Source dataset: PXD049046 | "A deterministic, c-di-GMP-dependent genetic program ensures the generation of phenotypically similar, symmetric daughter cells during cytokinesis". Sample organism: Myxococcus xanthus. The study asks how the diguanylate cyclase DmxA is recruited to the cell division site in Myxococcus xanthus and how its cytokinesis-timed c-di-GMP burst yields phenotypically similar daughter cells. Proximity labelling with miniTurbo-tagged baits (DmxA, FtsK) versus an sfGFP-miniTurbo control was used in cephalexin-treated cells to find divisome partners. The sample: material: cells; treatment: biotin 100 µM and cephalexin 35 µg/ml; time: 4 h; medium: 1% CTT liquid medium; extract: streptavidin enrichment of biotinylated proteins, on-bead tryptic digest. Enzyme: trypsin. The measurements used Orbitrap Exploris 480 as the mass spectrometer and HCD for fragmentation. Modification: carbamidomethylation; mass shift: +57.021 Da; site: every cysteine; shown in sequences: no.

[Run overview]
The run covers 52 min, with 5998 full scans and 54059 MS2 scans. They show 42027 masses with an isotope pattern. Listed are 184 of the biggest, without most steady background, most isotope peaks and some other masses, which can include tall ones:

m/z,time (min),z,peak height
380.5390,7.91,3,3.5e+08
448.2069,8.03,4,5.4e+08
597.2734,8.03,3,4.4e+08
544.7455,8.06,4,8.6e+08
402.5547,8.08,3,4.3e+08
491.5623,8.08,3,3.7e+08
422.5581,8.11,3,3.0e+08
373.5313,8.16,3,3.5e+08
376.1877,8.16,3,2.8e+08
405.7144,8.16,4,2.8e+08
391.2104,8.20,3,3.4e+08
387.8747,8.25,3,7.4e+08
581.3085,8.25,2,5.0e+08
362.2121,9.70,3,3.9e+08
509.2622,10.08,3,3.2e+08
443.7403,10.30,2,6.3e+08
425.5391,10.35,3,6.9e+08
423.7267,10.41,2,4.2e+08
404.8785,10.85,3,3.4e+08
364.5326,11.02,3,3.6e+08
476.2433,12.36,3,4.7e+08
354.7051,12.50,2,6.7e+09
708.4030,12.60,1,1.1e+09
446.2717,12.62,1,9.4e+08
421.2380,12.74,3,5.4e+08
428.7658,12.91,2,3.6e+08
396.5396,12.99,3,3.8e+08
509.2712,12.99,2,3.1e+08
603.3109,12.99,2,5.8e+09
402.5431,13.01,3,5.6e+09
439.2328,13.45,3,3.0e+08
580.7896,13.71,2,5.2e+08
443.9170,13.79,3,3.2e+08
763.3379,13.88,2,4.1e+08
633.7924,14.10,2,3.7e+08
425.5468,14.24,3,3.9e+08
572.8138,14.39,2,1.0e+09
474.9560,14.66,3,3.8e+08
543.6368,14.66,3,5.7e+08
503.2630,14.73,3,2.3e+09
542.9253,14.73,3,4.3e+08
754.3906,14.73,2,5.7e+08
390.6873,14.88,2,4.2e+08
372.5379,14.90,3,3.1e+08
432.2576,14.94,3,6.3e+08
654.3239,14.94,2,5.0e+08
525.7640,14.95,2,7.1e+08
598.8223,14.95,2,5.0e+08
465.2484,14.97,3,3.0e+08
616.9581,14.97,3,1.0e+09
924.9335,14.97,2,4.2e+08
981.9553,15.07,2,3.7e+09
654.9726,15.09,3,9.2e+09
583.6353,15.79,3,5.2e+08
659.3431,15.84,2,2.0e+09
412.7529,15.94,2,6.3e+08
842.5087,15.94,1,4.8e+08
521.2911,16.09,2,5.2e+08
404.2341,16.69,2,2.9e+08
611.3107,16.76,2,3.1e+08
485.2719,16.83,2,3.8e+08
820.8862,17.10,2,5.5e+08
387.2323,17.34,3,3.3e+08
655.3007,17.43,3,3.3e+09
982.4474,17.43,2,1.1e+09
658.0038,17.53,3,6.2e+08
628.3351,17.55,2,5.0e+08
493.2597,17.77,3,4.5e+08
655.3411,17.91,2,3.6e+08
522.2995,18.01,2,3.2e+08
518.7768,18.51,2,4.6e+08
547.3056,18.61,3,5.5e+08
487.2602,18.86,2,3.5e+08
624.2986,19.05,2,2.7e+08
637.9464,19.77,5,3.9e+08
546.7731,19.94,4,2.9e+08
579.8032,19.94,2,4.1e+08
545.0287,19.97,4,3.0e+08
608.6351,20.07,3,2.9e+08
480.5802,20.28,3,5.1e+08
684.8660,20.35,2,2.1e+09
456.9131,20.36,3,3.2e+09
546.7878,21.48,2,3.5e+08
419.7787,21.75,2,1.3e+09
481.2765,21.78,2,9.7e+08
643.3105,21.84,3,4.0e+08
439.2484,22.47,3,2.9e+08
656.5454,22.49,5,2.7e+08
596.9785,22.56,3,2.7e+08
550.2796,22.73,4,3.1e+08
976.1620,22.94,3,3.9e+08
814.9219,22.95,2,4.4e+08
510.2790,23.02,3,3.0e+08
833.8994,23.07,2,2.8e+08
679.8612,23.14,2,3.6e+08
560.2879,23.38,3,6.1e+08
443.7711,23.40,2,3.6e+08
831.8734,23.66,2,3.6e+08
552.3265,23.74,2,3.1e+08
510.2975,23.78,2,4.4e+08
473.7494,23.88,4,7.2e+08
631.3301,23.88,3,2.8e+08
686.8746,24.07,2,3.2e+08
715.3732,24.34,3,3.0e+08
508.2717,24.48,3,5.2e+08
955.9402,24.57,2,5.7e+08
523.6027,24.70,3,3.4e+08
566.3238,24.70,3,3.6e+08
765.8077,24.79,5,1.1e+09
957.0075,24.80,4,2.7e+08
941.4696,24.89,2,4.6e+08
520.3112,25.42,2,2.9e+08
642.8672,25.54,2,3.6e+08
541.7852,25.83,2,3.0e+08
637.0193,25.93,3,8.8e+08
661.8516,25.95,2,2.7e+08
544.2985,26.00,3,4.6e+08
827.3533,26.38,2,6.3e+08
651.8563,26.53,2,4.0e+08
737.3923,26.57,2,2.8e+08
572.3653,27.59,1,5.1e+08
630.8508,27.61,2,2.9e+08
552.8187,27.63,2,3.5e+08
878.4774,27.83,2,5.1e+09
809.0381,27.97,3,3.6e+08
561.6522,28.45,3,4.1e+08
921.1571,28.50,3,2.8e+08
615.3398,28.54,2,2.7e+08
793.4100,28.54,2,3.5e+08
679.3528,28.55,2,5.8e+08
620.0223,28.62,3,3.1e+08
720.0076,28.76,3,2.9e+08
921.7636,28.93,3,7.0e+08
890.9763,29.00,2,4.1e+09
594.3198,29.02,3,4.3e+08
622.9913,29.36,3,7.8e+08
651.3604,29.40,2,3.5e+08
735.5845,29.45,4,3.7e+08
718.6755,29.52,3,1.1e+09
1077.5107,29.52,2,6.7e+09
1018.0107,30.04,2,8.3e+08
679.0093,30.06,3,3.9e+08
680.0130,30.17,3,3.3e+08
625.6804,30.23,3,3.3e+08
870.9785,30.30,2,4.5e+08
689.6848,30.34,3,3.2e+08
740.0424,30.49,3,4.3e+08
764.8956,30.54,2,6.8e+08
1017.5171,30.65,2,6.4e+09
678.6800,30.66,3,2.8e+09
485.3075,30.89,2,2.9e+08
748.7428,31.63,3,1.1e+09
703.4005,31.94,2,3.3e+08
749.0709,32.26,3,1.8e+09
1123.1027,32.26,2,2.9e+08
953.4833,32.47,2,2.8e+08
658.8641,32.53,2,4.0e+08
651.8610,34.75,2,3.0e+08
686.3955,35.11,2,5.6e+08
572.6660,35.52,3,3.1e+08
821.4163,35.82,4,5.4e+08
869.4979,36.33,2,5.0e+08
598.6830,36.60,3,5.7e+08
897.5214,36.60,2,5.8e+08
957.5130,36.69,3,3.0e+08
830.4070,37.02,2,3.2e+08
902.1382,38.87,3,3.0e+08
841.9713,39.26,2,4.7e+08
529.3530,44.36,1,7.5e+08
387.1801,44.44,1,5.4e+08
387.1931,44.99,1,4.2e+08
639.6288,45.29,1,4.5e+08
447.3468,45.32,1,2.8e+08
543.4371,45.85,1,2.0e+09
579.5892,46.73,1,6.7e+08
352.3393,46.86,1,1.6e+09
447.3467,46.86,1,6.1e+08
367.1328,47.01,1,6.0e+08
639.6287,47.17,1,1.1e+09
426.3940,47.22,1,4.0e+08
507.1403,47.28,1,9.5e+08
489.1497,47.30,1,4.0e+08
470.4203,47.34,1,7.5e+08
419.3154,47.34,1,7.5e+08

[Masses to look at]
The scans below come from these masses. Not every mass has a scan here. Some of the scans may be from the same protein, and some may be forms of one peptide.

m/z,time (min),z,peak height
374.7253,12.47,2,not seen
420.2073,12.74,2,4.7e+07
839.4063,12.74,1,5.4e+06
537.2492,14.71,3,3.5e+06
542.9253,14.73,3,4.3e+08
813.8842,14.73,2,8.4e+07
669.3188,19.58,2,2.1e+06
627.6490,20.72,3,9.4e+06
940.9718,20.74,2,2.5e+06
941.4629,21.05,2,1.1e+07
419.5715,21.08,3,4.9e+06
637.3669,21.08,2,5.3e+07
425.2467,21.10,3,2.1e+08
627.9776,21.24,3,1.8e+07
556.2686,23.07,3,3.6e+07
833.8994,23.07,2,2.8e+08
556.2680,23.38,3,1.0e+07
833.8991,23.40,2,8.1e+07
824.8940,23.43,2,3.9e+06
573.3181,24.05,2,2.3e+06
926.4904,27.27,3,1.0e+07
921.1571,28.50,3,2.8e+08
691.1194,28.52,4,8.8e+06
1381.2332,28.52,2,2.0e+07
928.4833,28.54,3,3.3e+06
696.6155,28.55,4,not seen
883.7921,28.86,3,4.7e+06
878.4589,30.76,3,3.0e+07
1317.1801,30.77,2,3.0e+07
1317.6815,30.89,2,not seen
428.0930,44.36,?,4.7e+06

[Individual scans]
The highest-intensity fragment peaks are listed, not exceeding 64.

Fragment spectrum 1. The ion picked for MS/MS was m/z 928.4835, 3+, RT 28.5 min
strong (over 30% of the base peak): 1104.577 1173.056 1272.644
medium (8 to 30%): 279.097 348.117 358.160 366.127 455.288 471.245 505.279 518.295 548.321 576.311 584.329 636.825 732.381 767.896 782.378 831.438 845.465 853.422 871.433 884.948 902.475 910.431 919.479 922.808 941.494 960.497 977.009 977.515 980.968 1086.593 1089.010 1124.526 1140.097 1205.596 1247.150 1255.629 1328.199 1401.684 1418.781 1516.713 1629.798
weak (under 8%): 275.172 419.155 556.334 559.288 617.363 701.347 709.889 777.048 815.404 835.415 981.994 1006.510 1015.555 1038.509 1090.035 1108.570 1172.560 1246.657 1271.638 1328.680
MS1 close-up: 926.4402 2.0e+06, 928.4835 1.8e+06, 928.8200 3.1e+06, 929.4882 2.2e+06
Fragment assignments: 275.17 (y2+) | 831.44 (y8+) | 902.48 (y9+) | 1015.56 (y10+) | 1086.59 (y11+) | 919.48 (y17++) | 1006.51 (y19++) | 1246.66 (y24++) | 1328.20 (y25++) | 505.28 (b4+) | 576.31 (b5+) | 767.90 (b14++) | 884.95 (b16++) | 941.49 (b17++) | 977.01 (b18++) | 1104.58 (b21++) | 1140.10 (b22++) | 1205.60 (b23++) | 559.29 (b5-NH3+) | 548.32 (a5+) | 922.81 (precursor-NH3+++) | 977.52 (b18++ isotope) | 1247.15 (y24++ isotope)
Best match: KYNVAPVSSPIEVQYAIAPGTAMVQK plus a sodium ion in place of a proton (+21.982 Da), site not determined
Estimated probability: 90%
Protein: 2-oxoisovalerate dehydrogenase subunit alpha (MXAN_4564, Q1D3P1)

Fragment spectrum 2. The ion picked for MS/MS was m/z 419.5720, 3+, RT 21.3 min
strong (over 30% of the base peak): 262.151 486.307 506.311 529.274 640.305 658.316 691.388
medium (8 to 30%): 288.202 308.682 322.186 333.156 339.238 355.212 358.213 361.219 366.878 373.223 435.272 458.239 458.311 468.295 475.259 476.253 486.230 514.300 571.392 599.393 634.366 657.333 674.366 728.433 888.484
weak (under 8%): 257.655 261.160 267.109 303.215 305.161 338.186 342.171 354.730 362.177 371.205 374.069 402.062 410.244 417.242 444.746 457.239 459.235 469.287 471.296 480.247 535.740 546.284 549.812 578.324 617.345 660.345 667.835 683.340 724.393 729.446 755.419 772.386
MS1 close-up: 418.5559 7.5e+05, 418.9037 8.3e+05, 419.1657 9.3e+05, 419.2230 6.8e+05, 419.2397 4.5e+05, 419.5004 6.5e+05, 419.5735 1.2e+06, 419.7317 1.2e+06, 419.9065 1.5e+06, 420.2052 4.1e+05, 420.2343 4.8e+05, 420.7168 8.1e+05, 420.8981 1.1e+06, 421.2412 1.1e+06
Fragment assignments: 262.15 (y2+) | 361.22 (y3+) | 458.24 (y4+) | 529.27 (y5+) | 658.32 (y6+) | 373.22 (b3+) | 486.31 (b4+) | 599.39 (b5+) | 728.43 (b6+) | 640.31 (y6-H2O+) | 355.21 (b3-H2O+) | 468.30 (b4-H2O+) | 458.31 (a4+) | 261.16 (int FL) | 358.21 (int PFL) | 471.30 (int PFLL)
Best match: KPFLLEAN(-17.03)VSR
Estimated probability: 70%
Protein: 2-oxoisovalerate dehydrogenase subunit alpha (MXAN_4564, Q1D3P1), if the peptide is right

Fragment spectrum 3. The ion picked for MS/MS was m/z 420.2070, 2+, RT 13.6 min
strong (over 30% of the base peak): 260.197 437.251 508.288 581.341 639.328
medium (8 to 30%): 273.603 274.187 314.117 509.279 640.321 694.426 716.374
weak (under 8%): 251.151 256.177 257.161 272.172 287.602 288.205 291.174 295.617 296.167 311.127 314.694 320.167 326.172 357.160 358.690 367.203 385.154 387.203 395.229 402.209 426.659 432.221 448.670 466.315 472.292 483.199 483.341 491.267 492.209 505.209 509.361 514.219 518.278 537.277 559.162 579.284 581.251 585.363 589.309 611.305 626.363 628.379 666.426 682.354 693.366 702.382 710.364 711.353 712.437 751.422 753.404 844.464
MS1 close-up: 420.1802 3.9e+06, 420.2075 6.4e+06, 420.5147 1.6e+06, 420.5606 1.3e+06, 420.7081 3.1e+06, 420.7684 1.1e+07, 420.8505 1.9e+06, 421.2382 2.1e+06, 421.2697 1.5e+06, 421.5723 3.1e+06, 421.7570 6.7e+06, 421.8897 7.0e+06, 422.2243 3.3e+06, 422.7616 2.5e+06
Fragment assignments: 274.19 (y2+) | 437.25 (y3+) | 508.29 (y4+) | 639.33 (y5+) | 320.17 (y5++) | 710.36 (y6+) | 256.18 (y2-H2O+) | 257.16 (y2-NH3+) | 314.12 (b3-H2O+) | 385.15 (b4-H2O+)
Best match: EAMAYVR
Estimated probability: 99%
Protein: 2-oxoisovalerate dehydrogenase subunit alpha (MXAN_4564, Q1D3P1)

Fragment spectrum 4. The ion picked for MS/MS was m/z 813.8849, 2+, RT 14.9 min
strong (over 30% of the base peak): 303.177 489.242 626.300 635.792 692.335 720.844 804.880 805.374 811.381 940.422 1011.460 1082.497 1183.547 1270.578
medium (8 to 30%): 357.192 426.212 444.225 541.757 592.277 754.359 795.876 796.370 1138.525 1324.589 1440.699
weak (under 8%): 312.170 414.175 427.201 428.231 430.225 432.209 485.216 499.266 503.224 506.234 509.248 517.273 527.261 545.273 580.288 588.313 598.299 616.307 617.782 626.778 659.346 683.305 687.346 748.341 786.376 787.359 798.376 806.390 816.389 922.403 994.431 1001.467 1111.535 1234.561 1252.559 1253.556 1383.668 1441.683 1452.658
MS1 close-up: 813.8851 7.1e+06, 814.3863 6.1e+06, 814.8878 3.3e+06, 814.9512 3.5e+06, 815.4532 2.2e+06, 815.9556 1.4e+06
Fragment assignments: 303.18 (y2+) | 489.24 (y4+) | 626.30 (y5+) | 754.36 (y6+) | 811.38 (y7+) | 940.42 (y8+) | 1011.46 (y9+) | 506.23 (y9++) | 1082.50 (y10+) | 541.76 (y10++) | 1183.55 (y11+) | 592.28 (y11++) | 1270.58 (y12+) | 635.79 (y12++) | 1383.67 (y13+) | 692.34 (y13++) | 720.84 (y14++) | 357.19 (b3+) | 444.23 (b4+) | 545.27 (b5+) | 616.31 (b6+) | 687.35 (b7+) | 816.39 (b8+) | 1001.47 (b10+) | 1138.53 (b11+) | 1324.59 (b13+) | 1452.66 (b14+) | 994.43 (y9-NH3+) | 1252.56 (y12-H2O+) | 1253.56 (y12-NH3+) | 426.21 (b4-H2O+) | 527.26 (b5-H2O+) | 598.30 (b6-H2O+) | 798.38 (b8-H2O+) | 517.27 (a5+) | 588.31 (a6+) | 804.88 (precursor-H2O++) | 805.37 (precursor-NH3++)
Best match: WGISTAAEGQHGEQR
Estimated probability: 99%
Protein: 2-oxoisovalerate dehydrogenase subunit alpha (MXAN_4564, Q1D3P1)

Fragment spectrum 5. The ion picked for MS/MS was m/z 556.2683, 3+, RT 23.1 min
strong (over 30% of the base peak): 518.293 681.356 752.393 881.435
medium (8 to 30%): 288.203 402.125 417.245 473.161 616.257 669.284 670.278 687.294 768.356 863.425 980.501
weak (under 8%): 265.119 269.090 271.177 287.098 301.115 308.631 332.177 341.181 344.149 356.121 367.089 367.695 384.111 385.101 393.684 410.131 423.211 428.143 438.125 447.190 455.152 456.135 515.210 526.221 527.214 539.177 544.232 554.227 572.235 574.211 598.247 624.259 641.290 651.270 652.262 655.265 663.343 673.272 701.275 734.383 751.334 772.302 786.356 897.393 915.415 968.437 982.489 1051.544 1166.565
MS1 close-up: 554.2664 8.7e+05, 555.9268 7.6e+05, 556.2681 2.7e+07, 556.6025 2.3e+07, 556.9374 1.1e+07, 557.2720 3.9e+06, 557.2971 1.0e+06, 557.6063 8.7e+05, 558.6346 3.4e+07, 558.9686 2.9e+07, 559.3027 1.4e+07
Fragment assignments: 288.20 (y2+) | 417.25 (y3+) | 518.29 (y4+) | 681.36 (y5+) | 341.18 (y5++) | 752.39 (y6+) | 881.44 (y7+) | 980.50 (y8+) | 1051.54 (y9+) | 1166.57 (y10+) | 616.26 (b6+) | 687.29 (b7+) | 786.36 (b8+) | 271.18 (y2-NH3+) | 663.34 (y5-H2O+) | 332.18 (y5-H2O++) | 734.38 (y6-H2O+) | 367.70 (y6-H2O++) | 863.43 (y7-H2O+) | 598.25 (b6-H2O+) | 669.28 (b7-H2O+) | 768.36 (b8-H2O+) | 897.39 (b9-H2O+) | 968.44 (b10-H2O+) | 265.12 (int YT) | 287.10 (int N(+0.98)GN) | 301.12 (int NDA) | 402.13 (int N(+0.98)GND)
Best match: TIN(+0.98)GNDAVEAYTELR
Estimated probability: 85%
Competing matches: TINGN(+0.98)DAVEAYTELR 15%
The doubt is over which residue is modified.
Protein: 2-oxoisovalerate dehydrogenase subunit alpha (MXAN_4564, Q1D3P1)

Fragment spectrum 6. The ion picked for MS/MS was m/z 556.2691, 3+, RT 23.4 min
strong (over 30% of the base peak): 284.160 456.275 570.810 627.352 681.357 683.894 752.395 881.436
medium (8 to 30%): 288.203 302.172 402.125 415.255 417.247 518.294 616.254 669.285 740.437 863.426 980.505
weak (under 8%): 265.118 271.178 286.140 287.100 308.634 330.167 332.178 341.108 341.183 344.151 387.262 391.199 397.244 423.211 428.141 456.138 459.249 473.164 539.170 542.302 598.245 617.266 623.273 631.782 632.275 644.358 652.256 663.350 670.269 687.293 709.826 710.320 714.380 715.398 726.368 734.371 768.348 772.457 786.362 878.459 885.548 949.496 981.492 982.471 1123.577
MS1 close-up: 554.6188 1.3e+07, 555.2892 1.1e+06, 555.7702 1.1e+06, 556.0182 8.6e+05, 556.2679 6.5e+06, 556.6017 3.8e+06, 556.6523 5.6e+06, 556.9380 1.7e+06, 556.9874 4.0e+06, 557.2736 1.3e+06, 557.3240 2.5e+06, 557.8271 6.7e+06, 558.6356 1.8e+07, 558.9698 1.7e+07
Same precursor as scan 5 and at about the same time. The peaks in common include that scan's y2+, y3+, y4+, y5+, y5++, y6+, y7+ and y8+.
Fragment assignments: 288.20 (y2+) | 417.25 (y3+) | 518.29 (y4+) | 681.36 (y5+) | 341.18 (y5++) | 752.40 (y6+) | 881.44 (y7+) | 980.51 (y8+) | 330.17 (b3+) | 616.25 (b6+) | 687.29 (b7+) | 786.36 (b8+) | 271.18 (y2-NH3+) | 663.35 (y5-H2O+) | 332.18 (y5-H2O++) | 863.43 (y7-H2O+) | 598.25 (b6-H2O+) | 669.29 (b7-H2O+) | 670.27 (b7-NH3+) | 768.35 (b8-H2O+) | 302.17 (a3+) | 286.14 (int IN(+0.98)G) | 287.10 (int N(+0.98)GN) | 402.13 (int N(+0.98)GND)
Best match: TIN(+0.98)GNDAVEAYTELR
Estimated probability: 95%
Protein: 2-oxoisovalerate dehydrogenase subunit alpha (MXAN_4564, Q1D3P1)

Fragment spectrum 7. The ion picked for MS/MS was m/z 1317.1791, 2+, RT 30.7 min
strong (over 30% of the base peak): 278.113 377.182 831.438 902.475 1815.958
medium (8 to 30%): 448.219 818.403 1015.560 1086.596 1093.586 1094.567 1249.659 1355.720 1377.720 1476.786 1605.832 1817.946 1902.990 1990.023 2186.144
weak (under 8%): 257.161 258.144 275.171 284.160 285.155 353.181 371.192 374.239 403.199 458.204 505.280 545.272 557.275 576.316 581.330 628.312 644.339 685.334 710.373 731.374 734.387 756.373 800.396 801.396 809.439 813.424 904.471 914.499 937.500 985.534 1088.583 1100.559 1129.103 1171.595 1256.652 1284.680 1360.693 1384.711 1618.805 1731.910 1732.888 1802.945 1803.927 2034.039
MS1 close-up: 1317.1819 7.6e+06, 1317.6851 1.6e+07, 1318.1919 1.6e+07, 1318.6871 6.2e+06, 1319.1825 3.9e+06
Relative to scan 1, this peptide measures about 150.09 Da lighter. Recurring here: that scan's y2+, y8+, y9+, y10+ and y11+.
Fragment assignments: 275.17 (y2+) | 374.24 (y3+) | 505.28 (y4+) | 576.32 (y5+) | 734.39 (y7+) | 831.44 (y8+) | 902.48 (y9+) | 1015.56 (y10+) | 1086.60 (y11+) | 1249.66 (y12+) | 1377.72 (y13+) | 1476.79 (y14+) | 1605.83 (y15+) | 1815.96 (y17+) | 1902.99 (y18+) | 1990.02 (y19+) | 2186.14 (y21+) | 1093.59 (y21++) | 1129.10 (y22++) | 278.11 (b2+) | 377.18 (b3+) | 448.22 (b4+) | 545.27 (b5+) | 644.34 (b6+) | 731.37 (b7+) | 818.40 (b8+) | 1256.65 (b12+) | 1384.71 (b13+) | 1618.81 (b15+) | 1802.95 (b17+) | 257.16 (y2-H2O+) | 258.14 (y2-NH3+) | 813.42 (y8-H2O+) | 1360.69 (y13-NH3+) | 800.40 (b8-H2O+) | 284.16 (int PVS) | 285.16 (int NVA) | 371.19 (int PVSS) | 403.20 (int TAMV) | 458.20 (int PGTAM) | 557.28 (int PGTAMV) | 581.33 (int PVSSPI)
Best match: YNVAPVSSPIEVQYAIAPGTAMVQK
Estimated probability: 99%
Protein: 2-oxoisovalerate dehydrogenase subunit alpha (MXAN_4564, Q1D3P1)

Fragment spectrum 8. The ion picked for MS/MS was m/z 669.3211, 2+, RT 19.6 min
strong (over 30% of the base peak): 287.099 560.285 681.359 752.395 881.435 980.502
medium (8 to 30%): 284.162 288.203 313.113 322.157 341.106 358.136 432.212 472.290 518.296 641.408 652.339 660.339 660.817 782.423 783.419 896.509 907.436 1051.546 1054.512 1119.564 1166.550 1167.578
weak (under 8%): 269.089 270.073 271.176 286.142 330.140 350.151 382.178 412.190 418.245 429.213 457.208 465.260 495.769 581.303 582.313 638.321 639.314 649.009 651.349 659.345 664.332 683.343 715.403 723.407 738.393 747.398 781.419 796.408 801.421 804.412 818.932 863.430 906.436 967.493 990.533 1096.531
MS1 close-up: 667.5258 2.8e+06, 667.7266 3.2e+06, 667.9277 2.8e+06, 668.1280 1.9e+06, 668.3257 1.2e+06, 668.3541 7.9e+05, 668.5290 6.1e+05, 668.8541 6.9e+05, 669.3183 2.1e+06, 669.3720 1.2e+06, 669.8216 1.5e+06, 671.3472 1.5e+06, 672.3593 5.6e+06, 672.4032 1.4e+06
Compared with scan 5, this peptide measures about 329.16 Da lighter. Shared peaks include that scan's y2+, y4+, y5+, y6+, y7+, y8+, y9+ and y10+. Shifted by that mass: scan 5's b6+ to 287.10 (b3+ here), b7+ to 358.14 (b4+ here), b8+ to 457.21 (b5+ here).
Fragment assignments: 288.20 (y2+) | 518.30 (y4+) | 681.36 (y5+) | 752.40 (y6+) | 881.44 (y7+) | 980.50 (y8+) | 1051.55 (y9+) | 1166.55 (y10+) | 287.10 (b3+) | 358.14 (b4+) | 457.21 (b5+) | 271.18 (y2-NH3+) | 664.33 (y5-NH3+) | 863.43 (y7-H2O+) | 432.21 (y7-H2O++) | 269.09 (b3-H2O+) | 270.07 (b3-NH3+) | 341.11 (b4-NH3+) | 330.14 (a4+) | 429.21 (a5+) | 660.82 (precursor-NH3++) | 286.14 (int DAV)
Best match: GNDAVEAYTELR
Estimated probability: 99%
Protein: 2-oxoisovalerate dehydrogenase subunit alpha (MXAN_4564, Q1D3P1)

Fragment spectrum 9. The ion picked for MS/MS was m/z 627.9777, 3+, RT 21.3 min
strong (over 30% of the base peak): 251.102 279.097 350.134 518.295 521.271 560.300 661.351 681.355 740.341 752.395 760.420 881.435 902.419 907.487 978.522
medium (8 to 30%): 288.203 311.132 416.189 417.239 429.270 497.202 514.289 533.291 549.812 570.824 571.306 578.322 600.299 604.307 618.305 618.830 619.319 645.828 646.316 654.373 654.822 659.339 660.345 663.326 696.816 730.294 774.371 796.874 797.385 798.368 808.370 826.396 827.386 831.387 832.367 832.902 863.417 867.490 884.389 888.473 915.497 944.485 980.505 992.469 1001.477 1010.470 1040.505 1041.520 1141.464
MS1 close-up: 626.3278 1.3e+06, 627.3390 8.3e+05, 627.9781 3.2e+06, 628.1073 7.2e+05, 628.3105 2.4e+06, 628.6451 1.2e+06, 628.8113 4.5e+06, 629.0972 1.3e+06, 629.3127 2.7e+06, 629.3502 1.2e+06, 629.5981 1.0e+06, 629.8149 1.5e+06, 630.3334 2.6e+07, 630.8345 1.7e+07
Compared with scan 6, this peptide measures about 215.13 Da heavier. The peaks in common include scan 6's y2+, y3+, y4+, y5+, y6+, y7+ and y8+. Moved by the same mass: that scan's b6+ to 831.39 (b8+ here), b7+ to 902.42 (b9+ here), b8+ to 1001.48 (b10+ here).
Fragment assignments: 288.20 (y2+) | 417.24 (y3+) | 518.30 (y4+) | 681.36 (y5+) | 752.40 (y6+) | 881.44 (y7+) | 980.51 (y8+) | 831.39 (b8+) | 416.19 (b8++) | 902.42 (b9+) | 1001.48 (b10+) | 863.42 (y7-H2O+) | 774.37 (y14-H2O++)
Best match: SKTIN(+0.98)GNDAVEAYTELR
Estimated probability: 75%
Competing matches: SKTINGN(+0.98)DAVEAYTELR 15%
The doubt is over which residue is modified.
Protein: 2-oxoisovalerate dehydrogenase subunit alpha (MXAN_4564, Q1D3P1)

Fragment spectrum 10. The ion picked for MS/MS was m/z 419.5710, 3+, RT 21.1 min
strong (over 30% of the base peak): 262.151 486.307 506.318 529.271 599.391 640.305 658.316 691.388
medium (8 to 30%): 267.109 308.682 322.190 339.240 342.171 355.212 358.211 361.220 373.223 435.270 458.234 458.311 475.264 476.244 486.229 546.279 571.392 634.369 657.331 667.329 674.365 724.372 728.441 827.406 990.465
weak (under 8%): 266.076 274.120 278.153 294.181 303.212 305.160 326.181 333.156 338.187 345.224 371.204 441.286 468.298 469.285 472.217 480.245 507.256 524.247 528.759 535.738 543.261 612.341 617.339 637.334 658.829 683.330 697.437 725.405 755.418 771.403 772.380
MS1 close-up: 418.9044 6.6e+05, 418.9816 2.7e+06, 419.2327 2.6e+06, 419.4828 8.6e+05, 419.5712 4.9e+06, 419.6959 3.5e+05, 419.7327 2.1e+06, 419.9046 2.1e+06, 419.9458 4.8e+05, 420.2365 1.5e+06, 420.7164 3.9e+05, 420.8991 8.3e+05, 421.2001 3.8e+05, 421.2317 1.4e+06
Fragment assignments: 262.15 (y2+) | 361.22 (y3+) | 458.23 (y4+) | 529.27 (y5+) | 658.32 (y6+) | 771.40 (y7+) | 373.22 (b3+) | 486.31 (b4+) | 599.39 (b5+) | 728.44 (b6+) | 640.31 (y6-H2O+) | 355.21 (b3-H2O+) | 468.30 (b4-H2O+) | 469.29 (b4-NH3+) | 345.22 (a3+) | 458.31 (a4+) | 571.39 (a5+) | 358.21 (int PFL)
Best match: KPFLLEAN(-17.03)VSR
Estimated probability: 70%
Protein: 2-oxoisovalerate dehydrogenase subunit alpha (MXAN_4564, Q1D3P1), if the peptide is right

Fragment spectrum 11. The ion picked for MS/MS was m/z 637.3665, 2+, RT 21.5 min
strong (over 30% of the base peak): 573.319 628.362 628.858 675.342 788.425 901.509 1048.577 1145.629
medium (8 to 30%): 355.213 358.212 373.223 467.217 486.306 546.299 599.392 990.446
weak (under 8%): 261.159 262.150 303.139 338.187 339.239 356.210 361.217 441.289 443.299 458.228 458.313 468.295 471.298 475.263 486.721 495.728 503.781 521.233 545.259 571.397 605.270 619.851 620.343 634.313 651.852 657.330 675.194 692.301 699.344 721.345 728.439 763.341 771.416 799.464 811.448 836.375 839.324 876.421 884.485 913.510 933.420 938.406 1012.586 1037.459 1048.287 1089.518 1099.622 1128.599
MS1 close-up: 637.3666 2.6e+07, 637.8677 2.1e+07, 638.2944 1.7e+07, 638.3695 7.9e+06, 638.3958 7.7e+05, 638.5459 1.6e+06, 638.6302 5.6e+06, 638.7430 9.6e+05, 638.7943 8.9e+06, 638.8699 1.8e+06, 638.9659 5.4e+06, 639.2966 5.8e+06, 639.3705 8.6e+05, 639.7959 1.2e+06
Fragment assignments: 262.15 (y2+) | 361.22 (y3+) | 475.26 (y4+) | 546.30 (y5+) | 675.34 (y6+) | 788.43 (y7+) | 901.51 (y8+) | 1048.58 (y9+) | 1145.63 (y10+) | 573.32 (y10++) | 373.22 (b3+) | 486.31 (b4+) | 599.39 (b5+) | 728.44 (b6+) | 799.46 (b7+) | 913.51 (b8+) | 1012.59 (b9+) | 1099.62 (b10+) | 657.33 (y6-H2O+) | 884.49 (y8-NH3+) | 1128.60 (y10-NH3+) | 355.21 (b3-H2O+) | 468.30 (b4-H2O+) | 356.21 (b6-NH3++) | 458.31 (a4+) | 571.40 (a5+) | 628.36 (precursor-H2O++) | 628.86 (precursor-NH3++) | 261.16 (int FL) | 358.21 (int PFL) | 471.30 (int PFLL)
Best match: KPFLLEANVSR
Estimated probability: 99%
Protein: 2-oxoisovalerate dehydrogenase subunit alpha (MXAN_4564, Q1D3P1)
Probable second peptide in the scan: GEVGPDSLCWR (2+, m/z 638.29): 634.31 (y4+) | 721.35 (y5+) | 836.38 (y6+) | 933.42 (y7+) | 990.45 (y8+) | 1089.52 (y9+)

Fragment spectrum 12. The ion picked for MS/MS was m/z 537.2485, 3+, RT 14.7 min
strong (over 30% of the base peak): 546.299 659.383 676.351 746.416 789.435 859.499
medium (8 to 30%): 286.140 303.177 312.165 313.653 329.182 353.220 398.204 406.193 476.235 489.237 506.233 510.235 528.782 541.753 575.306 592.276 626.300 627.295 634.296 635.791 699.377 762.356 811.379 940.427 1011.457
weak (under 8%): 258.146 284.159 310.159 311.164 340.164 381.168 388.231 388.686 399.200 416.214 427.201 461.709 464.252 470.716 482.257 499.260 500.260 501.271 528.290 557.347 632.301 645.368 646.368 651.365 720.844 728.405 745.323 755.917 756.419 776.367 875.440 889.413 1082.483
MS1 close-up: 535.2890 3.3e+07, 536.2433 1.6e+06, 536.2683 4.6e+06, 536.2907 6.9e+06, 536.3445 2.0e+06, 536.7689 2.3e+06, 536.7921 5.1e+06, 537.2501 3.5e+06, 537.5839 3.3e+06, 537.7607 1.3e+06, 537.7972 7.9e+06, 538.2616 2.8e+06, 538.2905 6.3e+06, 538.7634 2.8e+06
Fragment assignments: none made
Best match: unassigned

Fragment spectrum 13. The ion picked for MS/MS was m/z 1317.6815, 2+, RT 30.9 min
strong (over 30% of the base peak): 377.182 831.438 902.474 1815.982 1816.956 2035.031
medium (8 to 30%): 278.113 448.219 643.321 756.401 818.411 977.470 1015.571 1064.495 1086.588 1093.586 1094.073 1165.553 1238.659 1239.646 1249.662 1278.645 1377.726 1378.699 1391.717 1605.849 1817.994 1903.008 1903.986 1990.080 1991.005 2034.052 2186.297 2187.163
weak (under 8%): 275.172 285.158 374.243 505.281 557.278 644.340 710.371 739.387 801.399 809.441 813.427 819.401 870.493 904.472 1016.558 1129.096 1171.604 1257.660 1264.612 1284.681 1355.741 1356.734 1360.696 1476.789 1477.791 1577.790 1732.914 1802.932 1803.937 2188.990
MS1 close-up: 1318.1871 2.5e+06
Fragment assignments: 275.17 (y2+) | 374.24 (y3+) | 505.28 (y4+) | 831.44 (y8+) | 902.47 (y9+) | 1015.57 (y10+) | 1086.59 (y11+) | 1249.66 (y12+) | 1377.73 (y13+) | 1476.79 (y14+) | 1605.85 (y15+) | 1815.98 (y17+) | 1903.01 (y18+) | 1093.59 (y21++) | 1129.10 (y22++) | 278.11 (b2+) | 377.18 (b3+) | 448.22 (b4+) | 644.34 (b6+) | 818.41 (b8+) | 1802.93 (b17+) | 813.43 (y8-H2O+) | 1360.70 (y13-NH3+) | 1238.66 (b12-H2O+) | 1239.65 (b12-NH3+) | 285.16 (int NVA) | 557.28 (int PGTAMV) | 1477.79 (y14+ isotope) | 1803.94 (b17+ isotope)
Best match: YNVAPVSSPIEVQYAIAPGTAMVQK selected as M+1
Estimated probability: 80%
Protein: 2-oxoisovalerate dehydrogenase subunit alpha (MXAN_4564, Q1D3P1), if the peptide is right

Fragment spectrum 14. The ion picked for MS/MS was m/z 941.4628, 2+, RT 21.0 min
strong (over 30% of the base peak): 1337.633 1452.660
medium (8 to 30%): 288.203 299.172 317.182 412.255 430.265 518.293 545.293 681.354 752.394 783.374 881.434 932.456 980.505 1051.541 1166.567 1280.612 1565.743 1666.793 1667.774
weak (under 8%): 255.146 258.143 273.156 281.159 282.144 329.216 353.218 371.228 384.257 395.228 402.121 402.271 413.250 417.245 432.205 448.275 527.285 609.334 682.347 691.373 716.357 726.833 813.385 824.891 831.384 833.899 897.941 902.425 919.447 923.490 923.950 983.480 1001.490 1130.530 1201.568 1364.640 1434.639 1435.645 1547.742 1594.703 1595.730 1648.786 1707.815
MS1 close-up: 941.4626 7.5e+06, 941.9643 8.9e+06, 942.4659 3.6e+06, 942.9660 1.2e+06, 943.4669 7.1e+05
Against scan 6, this peptide measures about 215.13 Da heavier. Shared peaks include that scan's y2+, y3+, y4+, y5+, y6+, y7+ and y8+. Shifted by that mass: that scan's b3+ to 545.29 (b5+ here), b6+ to 831.38 (b8+ here), b7+ to 902.43 (b9+ here), b8+ to 1001.49 (b10+ here).
Fragment assignments: 288.20 (y2+) | 417.25 (y3+) | 518.29 (y4+) | 681.35 (y5+) | 752.39 (y6+) | 881.43 (y7+) | 980.51 (y8+) | 1051.54 (y9+) | 1166.57 (y10+) | 1280.61 (y11+) | 1337.63 (y12+) | 1452.66 (y13+) | 726.83 (y13++) | 1565.74 (y14+) | 783.37 (y14++) | 1666.79 (y15+) | 833.90 (y15++) | 897.94 (y16++) | 317.18 (b3+) | 430.27 (b4+) | 545.29 (b5+) | 716.36 (b7+) | 831.38 (b8+) | 902.43 (b9+) | 1001.49 (b10+) | 1130.53 (b11+) | 1201.57 (b12+) | 1364.64 (b13+) | 1707.82 (b16+) | 1434.64 (y13-H2O+) | 1435.65 (y13-NH3+) | 1547.74 (y14-H2O+) | 1648.79 (y15-H2O+) | 824.89 (y15-H2O++) | 299.17 (b3-H2O+) | 412.26 (b4-H2O+) | 527.29 (b5-H2O+) | 983.48 (b10-H2O+) | 402.27 (a4+) | 932.46 (precursor-H2O++)
Best match: SKTIN(+0.98)GNDAVEAYTELR
Estimated probability: 99%
Protein: 2-oxoisovalerate dehydrogenase subunit alpha (MXAN_4564, Q1D3P1)

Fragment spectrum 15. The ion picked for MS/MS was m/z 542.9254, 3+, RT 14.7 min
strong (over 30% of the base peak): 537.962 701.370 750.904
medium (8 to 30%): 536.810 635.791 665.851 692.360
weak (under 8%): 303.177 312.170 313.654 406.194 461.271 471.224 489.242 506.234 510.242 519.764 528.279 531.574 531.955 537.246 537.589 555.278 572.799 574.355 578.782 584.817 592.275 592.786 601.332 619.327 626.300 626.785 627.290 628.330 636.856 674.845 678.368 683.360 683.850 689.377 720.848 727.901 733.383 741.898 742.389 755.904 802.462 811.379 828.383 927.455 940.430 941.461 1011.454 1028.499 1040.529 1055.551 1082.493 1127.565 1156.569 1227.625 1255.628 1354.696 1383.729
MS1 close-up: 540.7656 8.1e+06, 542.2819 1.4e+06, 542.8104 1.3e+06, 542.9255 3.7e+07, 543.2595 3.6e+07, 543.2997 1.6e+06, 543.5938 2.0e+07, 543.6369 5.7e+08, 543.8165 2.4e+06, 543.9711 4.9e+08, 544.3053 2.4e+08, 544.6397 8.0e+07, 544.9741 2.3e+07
Same neutral mass as scan 4, at another charge and at about the same time. Recurring here: that scan's y7+, y8+, y9+, y9++, y10+, y11++, y12++ and y14++.
Fragment assignments: 303.18 (y2+) | 489.24 (y4+) | 626.30 (y5+) | 313.65 (y5++) | 811.38 (y7+) | 406.19 (y7++) | 940.43 (y8+) | 1011.45 (y9+) | 506.23 (y9++) | 1082.49 (y10+) | 592.28 (y11++) | 635.79 (y12++) | 720.85 (y14++) | 626.79 (y12-H2O++) | 537.25 (precursor-NH3+++) | 627.29 (y12-H2O++ isotope)
Best match: WGISTAAEGQHGEQR
Estimated probability: 90%
Protein: 2-oxoisovalerate dehydrogenase subunit alpha (MXAN_4564, Q1D3P1)
Probable second peptide in the scan: KVAEENRLDISQVK (3+, m/z 543.64): 461.27 (y4+) | 574.36 (y5+) | 802.46 (y7+) | 1055.55 (b9+) | 1383.73 (b12+)

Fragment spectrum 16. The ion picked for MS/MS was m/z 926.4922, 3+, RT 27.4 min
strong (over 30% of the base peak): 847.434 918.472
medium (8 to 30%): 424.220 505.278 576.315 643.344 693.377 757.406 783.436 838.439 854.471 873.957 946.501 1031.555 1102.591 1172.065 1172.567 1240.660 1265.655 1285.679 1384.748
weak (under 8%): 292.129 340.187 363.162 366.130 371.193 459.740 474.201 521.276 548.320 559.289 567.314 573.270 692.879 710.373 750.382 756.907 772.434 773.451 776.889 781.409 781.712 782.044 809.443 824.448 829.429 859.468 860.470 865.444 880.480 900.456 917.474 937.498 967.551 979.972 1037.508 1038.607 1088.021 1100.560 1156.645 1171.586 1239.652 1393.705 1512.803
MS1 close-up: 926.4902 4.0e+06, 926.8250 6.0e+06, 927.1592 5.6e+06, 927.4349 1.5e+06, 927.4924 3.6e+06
Fragment assignments: 521.28 (y4+) | 750.38 (y7+) | 847.43 (y8+) | 424.22 (y8++) | 918.47 (y9+) | 459.74 (y9++) | 1031.56 (y10+) | 1102.59 (y11+) | 1265.66 (y12+) | 1393.71 (y13+) | 505.28 (b4+) | 576.32 (b5+) | 772.43 (b7+) | 859.47 (b8+) | 946.50 (b9+) | 1156.65 (b11+) | 1285.68 (b12+) | 643.34 (b12++) | 1384.75 (b13+) | 692.88 (b13++) | 1512.80 (b14+) | 756.91 (b14++) | 838.44 (b15++) | 873.96 (b16++) | 783.44 (y8-CH4SO+) | 829.43 (y8-H2O+) | 854.47 (y9-CH4SO+) | 900.46 (y9-H2O+) | 967.55 (y10-CH4SO+) | 559.29 (b5-NH3+) | 865.44 (b16-NH3++) | 548.32 (a5+) | 292.13 (int QY) | 340.19 (int PIE) | 371.19 (int PVSS) | 474.20 (int PGTAM(+15.99)) | 567.31 (int PIEVQ) | 573.27 (int PGTAM(+15.99)V) | 693.38 (b13++ isotope) | 757.41 (b14++ isotope) | 860.47 (b8+ isotope)
Best match: KYNVAPVSSPIEVQYAIAPGTAM(+15.99)VQK
Estimated probability: 99%
Protein: 2-oxoisovalerate dehydrogenase subunit alpha (MXAN_4564, Q1D3P1)

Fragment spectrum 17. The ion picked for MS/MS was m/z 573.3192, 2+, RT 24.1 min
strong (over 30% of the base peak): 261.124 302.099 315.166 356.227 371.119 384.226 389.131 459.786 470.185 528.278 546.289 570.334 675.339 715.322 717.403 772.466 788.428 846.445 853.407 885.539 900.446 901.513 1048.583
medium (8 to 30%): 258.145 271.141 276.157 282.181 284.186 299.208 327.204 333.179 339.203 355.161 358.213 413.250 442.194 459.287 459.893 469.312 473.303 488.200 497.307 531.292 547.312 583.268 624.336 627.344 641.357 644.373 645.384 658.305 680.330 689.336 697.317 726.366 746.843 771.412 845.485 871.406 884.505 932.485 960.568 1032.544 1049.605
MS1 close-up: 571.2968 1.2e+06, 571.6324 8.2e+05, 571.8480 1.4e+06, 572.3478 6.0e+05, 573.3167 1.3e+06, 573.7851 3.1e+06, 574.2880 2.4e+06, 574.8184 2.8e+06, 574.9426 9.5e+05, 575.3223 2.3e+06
Relative to scan 11, the neutral mass is about 128.09 Da lighter. Shared peaks include scan 11's y6+, y7+, y8+ and y9+. Shifted by that mass: that scan's b4+ to 358.21 (b3+ here).
Fragment assignments: 675.34 (y6+) | 788.43 (y7+) | 901.51 (y8+) | 1048.58 (y9+) | 358.21 (b3+)
Best match: PFLLEANVSR
Estimated probability: 99%
Protein: 2-oxoisovalerate dehydrogenase subunit alpha (MXAN_4564, Q1D3P1)

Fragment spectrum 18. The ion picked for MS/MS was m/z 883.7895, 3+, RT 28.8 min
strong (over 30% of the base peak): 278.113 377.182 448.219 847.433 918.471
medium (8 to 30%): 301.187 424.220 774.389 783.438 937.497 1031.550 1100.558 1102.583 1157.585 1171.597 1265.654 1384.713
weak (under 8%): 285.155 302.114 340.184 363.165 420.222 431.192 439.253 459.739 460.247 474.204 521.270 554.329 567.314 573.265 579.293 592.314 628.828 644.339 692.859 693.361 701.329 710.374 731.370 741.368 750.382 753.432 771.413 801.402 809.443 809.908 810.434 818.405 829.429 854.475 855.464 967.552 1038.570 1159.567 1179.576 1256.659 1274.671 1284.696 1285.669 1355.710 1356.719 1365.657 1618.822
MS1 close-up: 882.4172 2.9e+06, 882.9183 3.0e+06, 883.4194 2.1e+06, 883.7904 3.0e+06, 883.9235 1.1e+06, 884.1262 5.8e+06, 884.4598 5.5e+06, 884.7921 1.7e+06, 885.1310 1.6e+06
Compared with scan 7, this peptide measures about 16.00 Da heavier. The peaks in common include that scan's b3+, b4+, b6+, b7+, b8+, b12+, b13+ and b15+. Shifted by that mass: scan 7's y4+ to 521.27, y5+ to 592.31, y7+ to 750.38, y8+ to 847.43, y9+ to 918.47.
Fragment assignments: 521.27 (y4+) | 592.31 (y5+) | 693.36 (y6+) | 750.38 (y7+) | 847.43 (y8+) | 424.22 (y8++) | 918.47 (y9+) | 459.74 (y9++) | 1031.55 (y10+) | 1102.58 (y11+) | 1265.65 (y12+) | 278.11 (b2+) | 377.18 (b3+) | 448.22 (b4+) | 644.34 (b6+) | 731.37 (b7+) | 818.41 (b8+) | 1157.59 (b11+) | 1256.66 (b12+) | 1384.71 (b13+) | 1618.82 (b15+) | 783.44 (y8-CH4SO+) | 829.43 (y8-H2O+) | 854.48 (y9-CH4SO+) | 967.55 (y10-CH4SO+) | 431.19 (b4-NH3+) | 420.22 (a4+) | 1356.72 (a13+) | 285.16 (int NVA) | 340.18 (int PIE) | 363.17 (int QYA) | 439.25 (int PIEV) | 474.20 (int PGTAM(+15.99)) | 567.31 (int PIEVQ) | 573.27 (int PGTAM(+15.99)V)
Best match: YNVAPVSSPIEVQYAIAPGTAM(+15.99)VQK
Estimated probability: 99%
Protein: 2-oxoisovalerate dehydrogenase subunit alpha (MXAN_4564, Q1D3P1)

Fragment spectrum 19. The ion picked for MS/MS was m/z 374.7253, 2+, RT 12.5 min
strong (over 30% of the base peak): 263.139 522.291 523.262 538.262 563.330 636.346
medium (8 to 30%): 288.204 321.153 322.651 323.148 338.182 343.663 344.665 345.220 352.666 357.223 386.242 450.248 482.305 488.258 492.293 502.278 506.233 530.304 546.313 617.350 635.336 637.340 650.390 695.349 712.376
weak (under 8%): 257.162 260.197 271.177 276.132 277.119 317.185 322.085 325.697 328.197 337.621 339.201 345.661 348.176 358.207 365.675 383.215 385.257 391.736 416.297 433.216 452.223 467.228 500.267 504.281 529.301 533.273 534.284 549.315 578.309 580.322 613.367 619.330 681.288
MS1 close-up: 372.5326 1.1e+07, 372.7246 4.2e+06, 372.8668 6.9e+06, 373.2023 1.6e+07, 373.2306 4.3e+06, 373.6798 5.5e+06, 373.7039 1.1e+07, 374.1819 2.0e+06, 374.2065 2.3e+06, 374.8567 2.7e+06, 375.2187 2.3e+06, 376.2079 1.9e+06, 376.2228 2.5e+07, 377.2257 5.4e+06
Fragment assignments: 288.20 (y2+) | 345.22 (y3+) | 492.29 (y4+) | 563.33 (y5+) | 257.16 (b3+) | 271.18 (y2-NH3+) | 328.20 (y3-NH3+) | 546.31 (y5-NH3+)
Best match: GKAFGIR
Estimated probability: 90%
Protein: 2-oxoisovalerate dehydrogenase subunit alpha (MXAN_4564, Q1D3P1)

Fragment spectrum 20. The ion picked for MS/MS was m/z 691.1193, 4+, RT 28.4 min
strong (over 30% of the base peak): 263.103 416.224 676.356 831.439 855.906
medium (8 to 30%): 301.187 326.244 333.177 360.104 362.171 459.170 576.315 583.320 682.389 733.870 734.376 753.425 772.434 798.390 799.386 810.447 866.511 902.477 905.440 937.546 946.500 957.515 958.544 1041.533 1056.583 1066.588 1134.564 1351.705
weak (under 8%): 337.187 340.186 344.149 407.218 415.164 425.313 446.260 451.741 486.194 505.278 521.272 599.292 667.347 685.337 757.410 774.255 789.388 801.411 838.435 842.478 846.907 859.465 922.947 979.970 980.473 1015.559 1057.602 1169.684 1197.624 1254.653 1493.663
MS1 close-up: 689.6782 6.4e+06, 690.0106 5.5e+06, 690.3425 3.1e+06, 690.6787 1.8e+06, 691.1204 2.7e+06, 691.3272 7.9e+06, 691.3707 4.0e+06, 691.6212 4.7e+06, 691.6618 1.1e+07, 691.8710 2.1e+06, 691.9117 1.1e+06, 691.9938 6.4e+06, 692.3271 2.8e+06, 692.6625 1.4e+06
Compared with scan 16, this peptide measures about 16.01 Da lighter. The peaks in common include that scan's b4+, b5+, b7+, b8+, b9+ and b15++. Shifted by that mass, divided by the ion's charge: scan 16's y8+ to 831.44, y8++ to 416.22, y9+ to 902.48, y9++ to 451.74, y10+ to 1015.56.
Fragment assignments: 831.44 (y8+) | 416.22 (y8++) | 902.48 (y9+) | 451.74 (y9++) | 1015.56 (y10+) | 505.28 (b4+) | 576.32 (b5+) | 337.19 (b6++) | 772.43 (b7+) | 859.47 (b8+) | 946.50 (b9+) | 838.44 (b15++) | 407.22 (y8-H2O++) | 340.19 (int PIE)
Best match: KYNVAPVSSPIEVQYAIAPGTAMVQK
Estimated probability: 90%
Protein: 2-oxoisovalerate dehydrogenase subunit alpha (MXAN_4564, Q1D3P1)
Probable second peptide in the scan: IVIVFGAPVGQPGK (2+, m/z 691.41): 301.19 (y3+) | 326.24 (b3+) | 425.31 (b4+) | 682.39 (y7+) | 753.43 (y8+) | 810.45 (y9+) | 957.52 (y10+) | 1056.58 (y11+)

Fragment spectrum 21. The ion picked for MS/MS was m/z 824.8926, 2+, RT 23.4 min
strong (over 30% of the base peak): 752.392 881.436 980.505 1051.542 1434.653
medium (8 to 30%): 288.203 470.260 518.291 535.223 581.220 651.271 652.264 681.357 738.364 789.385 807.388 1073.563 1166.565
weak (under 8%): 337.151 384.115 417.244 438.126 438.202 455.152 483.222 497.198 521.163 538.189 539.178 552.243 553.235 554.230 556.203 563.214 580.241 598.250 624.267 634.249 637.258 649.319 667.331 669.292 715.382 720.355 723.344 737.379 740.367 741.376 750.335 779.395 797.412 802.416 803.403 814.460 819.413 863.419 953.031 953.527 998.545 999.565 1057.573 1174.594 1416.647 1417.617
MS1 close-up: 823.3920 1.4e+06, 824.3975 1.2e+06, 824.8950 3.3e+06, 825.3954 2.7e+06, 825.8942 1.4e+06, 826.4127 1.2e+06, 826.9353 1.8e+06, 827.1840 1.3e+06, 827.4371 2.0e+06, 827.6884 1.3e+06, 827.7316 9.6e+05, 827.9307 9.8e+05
Fragment assignments: 288.20 (y2+) | 417.24 (y3+) | 518.29 (y4+) | 681.36 (y5+) | 752.39 (y6+) | 881.44 (y7+) | 980.51 (y8+) | 1051.54 (y9+) | 1166.57 (y10+) | 1434.65 (y13+) | 483.22 (b5+) | 598.25 (b6+) | 669.29 (b7+) | 863.42 (y7-H2O+) | 1416.65 (y13-H2O+) | 1417.62 (y13-NH3+) | 580.24 (b6-H2O+) | 581.22 (b6-NH3+) | 651.27 (b7-H2O+) | 652.26 (b7-NH3+) | 750.34 (b8-H2O+) | 384.12 (int N(-17.03)GND)
Best match: TIN(-17.03)GNDAVEAYTELR
Estimated probability: 35%
Competing matches: TINGN(-17.03)DAVEAYTELR 35%
The doubt is over which residue is modified.
Protein: 2-oxoisovalerate dehydrogenase subunit alpha (MXAN_4564, Q1D3P1), if the peptide is right

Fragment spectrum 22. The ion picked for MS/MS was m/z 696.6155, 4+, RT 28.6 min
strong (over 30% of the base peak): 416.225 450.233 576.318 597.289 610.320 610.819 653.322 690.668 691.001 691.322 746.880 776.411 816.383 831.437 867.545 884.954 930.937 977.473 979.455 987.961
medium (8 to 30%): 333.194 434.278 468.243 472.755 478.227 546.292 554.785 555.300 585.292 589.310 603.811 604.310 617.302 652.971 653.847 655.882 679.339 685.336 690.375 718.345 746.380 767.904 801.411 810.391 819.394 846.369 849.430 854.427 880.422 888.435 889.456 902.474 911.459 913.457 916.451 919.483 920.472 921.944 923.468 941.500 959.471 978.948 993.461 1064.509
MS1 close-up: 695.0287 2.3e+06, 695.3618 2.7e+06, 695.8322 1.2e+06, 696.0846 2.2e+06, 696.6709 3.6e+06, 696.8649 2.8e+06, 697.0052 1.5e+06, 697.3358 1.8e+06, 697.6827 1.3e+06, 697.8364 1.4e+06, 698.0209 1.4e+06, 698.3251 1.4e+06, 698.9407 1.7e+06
Fragment assignments: 831.44 (y8+) | 416.23 (y8++) | 902.47 (y9+) | 919.48 (y17++) | 576.32 (b5+) | 767.90 (b14++) | 849.43 (b15++) | 884.95 (b16++) | 941.50 (b17++)
Best match: KYNVAPVSSPIEVQYAIAPGTAMVQK, carrying a sodium ion in place of a proton (+21.982 Da) at an undetermined site
Estimated probability: 40%
Protein: 2-oxoisovalerate dehydrogenase subunit alpha (MXAN_4564, Q1D3P1), if the peptide is right

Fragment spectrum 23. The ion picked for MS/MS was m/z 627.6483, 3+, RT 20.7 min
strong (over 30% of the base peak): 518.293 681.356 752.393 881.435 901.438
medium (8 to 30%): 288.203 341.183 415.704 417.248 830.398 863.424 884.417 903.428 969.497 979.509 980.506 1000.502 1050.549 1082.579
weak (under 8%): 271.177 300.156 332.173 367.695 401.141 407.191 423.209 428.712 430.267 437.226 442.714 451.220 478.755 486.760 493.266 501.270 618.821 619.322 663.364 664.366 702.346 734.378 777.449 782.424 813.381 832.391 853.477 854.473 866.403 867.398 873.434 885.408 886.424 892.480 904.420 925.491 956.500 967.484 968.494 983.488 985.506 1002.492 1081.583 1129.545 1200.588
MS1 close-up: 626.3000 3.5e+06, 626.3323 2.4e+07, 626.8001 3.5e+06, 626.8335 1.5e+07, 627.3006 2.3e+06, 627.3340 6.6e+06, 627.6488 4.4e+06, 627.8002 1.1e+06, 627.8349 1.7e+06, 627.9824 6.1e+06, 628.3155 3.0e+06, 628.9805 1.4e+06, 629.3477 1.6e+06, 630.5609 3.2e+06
Compared with scan 14, the neutral mass is about 0.99 Da lighter. Recurring here: scan 14's b4+, y2+, y3+, y4+, y5+, y6+, y7+ and y8+. Shifted by that mass: that scan's b8+ to 830.40, b9+ to 901.44, b10+ to 1000.50, b11+ to 1129.55, b12+ to 1200.59.
Fragment assignments: 288.20 (y2+) | 417.25 (y3+) | 518.29 (y4+) | 681.36 (y5+) | 341.18 (y5++) | 752.39 (y6+) | 881.44 (y7+) | 980.51 (y8+) | 430.27 (b4+) | 830.40 (b8+) | 415.70 (b8++) | 901.44 (b9+) | 451.22 (b9++) | 1000.50 (b10+) | 1129.55 (b11+) | 1200.59 (b12+) | 271.18 (y2-NH3+) | 501.27 (y4-NH3+) | 332.17 (y5-H2O++) | 734.38 (y6-H2O+) | 367.70 (y6-H2O++) | 863.42 (y7-H2O+) | 300.16 (b3-NH3+) | 813.38 (b8-NH3+) | 407.19 (b8-NH3++) | 884.42 (b9-NH3+) | 442.71 (b9-NH3++) | 983.49 (b10-NH3+) | 401.14 (int NGND)
Best match: SKTINGNDAVEAYTELR
Estimated probability: 99%
Protein: 2-oxoisovalerate dehydrogenase subunit alpha (MXAN_4564, Q1D3P1)

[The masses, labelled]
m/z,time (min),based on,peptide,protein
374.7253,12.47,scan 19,GKAFGIR,2-oxoisovalerate dehydrogenase subunit alpha (Q1D3P1)
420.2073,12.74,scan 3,EAMAYVR,2-oxoisovalerate dehydrogenase subunit alpha (Q1D3P1)
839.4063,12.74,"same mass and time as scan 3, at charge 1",EAMAYVR,2-oxoisovalerate dehydrogenase subunit alpha (Q1D3P1)
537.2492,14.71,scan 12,unknown,-
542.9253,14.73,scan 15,WGISTAAEGQHGEQR,2-oxoisovalerate dehydrogenase subunit alpha (Q1D3P1)
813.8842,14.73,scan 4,WGISTAAEGQHGEQR,2-oxoisovalerate dehydrogenase subunit alpha (Q1D3P1)
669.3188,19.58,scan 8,GNDAVEAYTELR,2-oxoisovalerate dehydrogenase subunit alpha (Q1D3P1)
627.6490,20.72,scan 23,SKTINGNDAVEAYTELR,2-oxoisovalerate dehydrogenase subunit alpha (Q1D3P1)
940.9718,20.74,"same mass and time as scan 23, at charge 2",SKTINGNDAVEAYTELR,2-oxoisovalerate dehydrogenase subunit alpha (Q1D3P1)
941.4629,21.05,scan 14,SKTIN(+0.98)GNDAVEAYTELR,2-oxoisovalerate dehydrogenase subunit alpha (Q1D3P1)
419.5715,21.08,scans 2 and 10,KPFLLEAN(-17.03)VSR (uncertain),"2-oxoisovalerate dehydrogenase subunit alpha (Q1D3P1), if the peptide is right"
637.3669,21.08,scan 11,KPFLLEANVSR,2-oxoisovalerate dehydrogenase subunit alpha (Q1D3P1)
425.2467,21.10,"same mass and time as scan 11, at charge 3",KPFLLEANVSR,2-oxoisovalerate dehydrogenase subunit alpha (Q1D3P1)
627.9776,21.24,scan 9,SKTIN(+0.98)GNDAVEAYTELR (site uncertain),2-oxoisovalerate dehydrogenase subunit alpha (Q1D3P1)
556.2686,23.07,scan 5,TIN(+0.98)GNDAVEAYTELR (site uncertain),2-oxoisovalerate dehydrogenase subunit alpha (Q1D3P1)
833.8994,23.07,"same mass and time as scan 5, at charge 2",TIN(+0.98)GNDAVEAYTELR (site uncertain),2-oxoisovalerate dehydrogenase subunit alpha (Q1D3P1)
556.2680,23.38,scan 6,TIN(+0.98)GNDAVEAYTELR,2-oxoisovalerate dehydrogenase subunit alpha (Q1D3P1)
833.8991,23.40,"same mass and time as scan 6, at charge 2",TIN(+0.98)GNDAVEAYTELR,2-oxoisovalerate dehydrogenase subunit alpha (Q1D3P1)
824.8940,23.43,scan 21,TIN(-17.03)GNDAVEAYTELR (only a guess),"2-oxoisovalerate dehydrogenase subunit alpha (Q1D3P1), if the peptide is right"
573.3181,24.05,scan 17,PFLLEANVSR,2-oxoisovalerate dehydrogenase subunit alpha (Q1D3P1)
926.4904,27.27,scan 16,KYNVAPVSSPIEVQYAIAPGTAM(+15.99)VQK,2-oxoisovalerate dehydrogenase subunit alpha (Q1D3P1)
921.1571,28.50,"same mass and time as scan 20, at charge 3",KYNVAPVSSPIEVQYAIAPGTAMVQK,2-oxoisovalerate dehydrogenase subunit alpha (Q1D3P1)
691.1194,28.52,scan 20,KYNVAPVSSPIEVQYAIAPGTAMVQK,2-oxoisovalerate dehydrogenase subunit alpha (Q1D3P1)
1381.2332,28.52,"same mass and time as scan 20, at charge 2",KYNVAPVSSPIEVQYAIAPGTAMVQK,2-oxoisovalerate dehydrogenase subunit alpha (Q1D3P1)
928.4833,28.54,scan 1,KYNVAPVSSPIEVQYAIAPGTAMVQK with a sodium ion in place of a proton (+21.982 Da) (unlocalised),2-oxoisovalerate dehydrogenase subunit alpha (Q1D3P1)
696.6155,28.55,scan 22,"KYNVAPVSSPIEVQYAIAPGTAMVQK, carrying a sodium ion in place of a proton (+21.982 Da) at an undetermined site (only a guess)","2-oxoisovalerate dehydrogenase subunit alpha (Q1D3P1), if the peptide is right"
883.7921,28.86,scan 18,YNVAPVSSPIEVQYAIAPGTAM(+15.99)VQK,2-oxoisovalerate dehydrogenase subunit alpha (Q1D3P1)
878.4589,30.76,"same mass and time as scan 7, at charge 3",YNVAPVSSPIEVQYAIAPGTAMVQK,2-oxoisovalerate dehydrogenase subunit alpha (Q1D3P1)
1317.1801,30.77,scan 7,YNVAPVSSPIEVQYAIAPGTAMVQK,2-oxoisovalerate dehydrogenase subunit alpha (Q1D3P1)
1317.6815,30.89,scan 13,YNVAPVSSPIEVQYAIAPGTAMVQK selected as M+1 (uncertain),"2-oxoisovalerate dehydrogenase subunit alpha (Q1D3P1), if the peptide is right"
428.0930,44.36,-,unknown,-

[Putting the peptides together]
- Scans 1, 3, 4, 5, 6, 7, 8, 9, 11, 14, 15, 16, 17, 18, 19, 20 and 23: 10 peptides of 2-oxoisovalerate dehydrogenase subunit alpha (MXAN_4564, Q1D3P1). These scans cover residues 125-150, 197-211, 216-246 and 250-260 of its 336 residues. Scans 2, 10, 13, 21 and 22 may belong here too.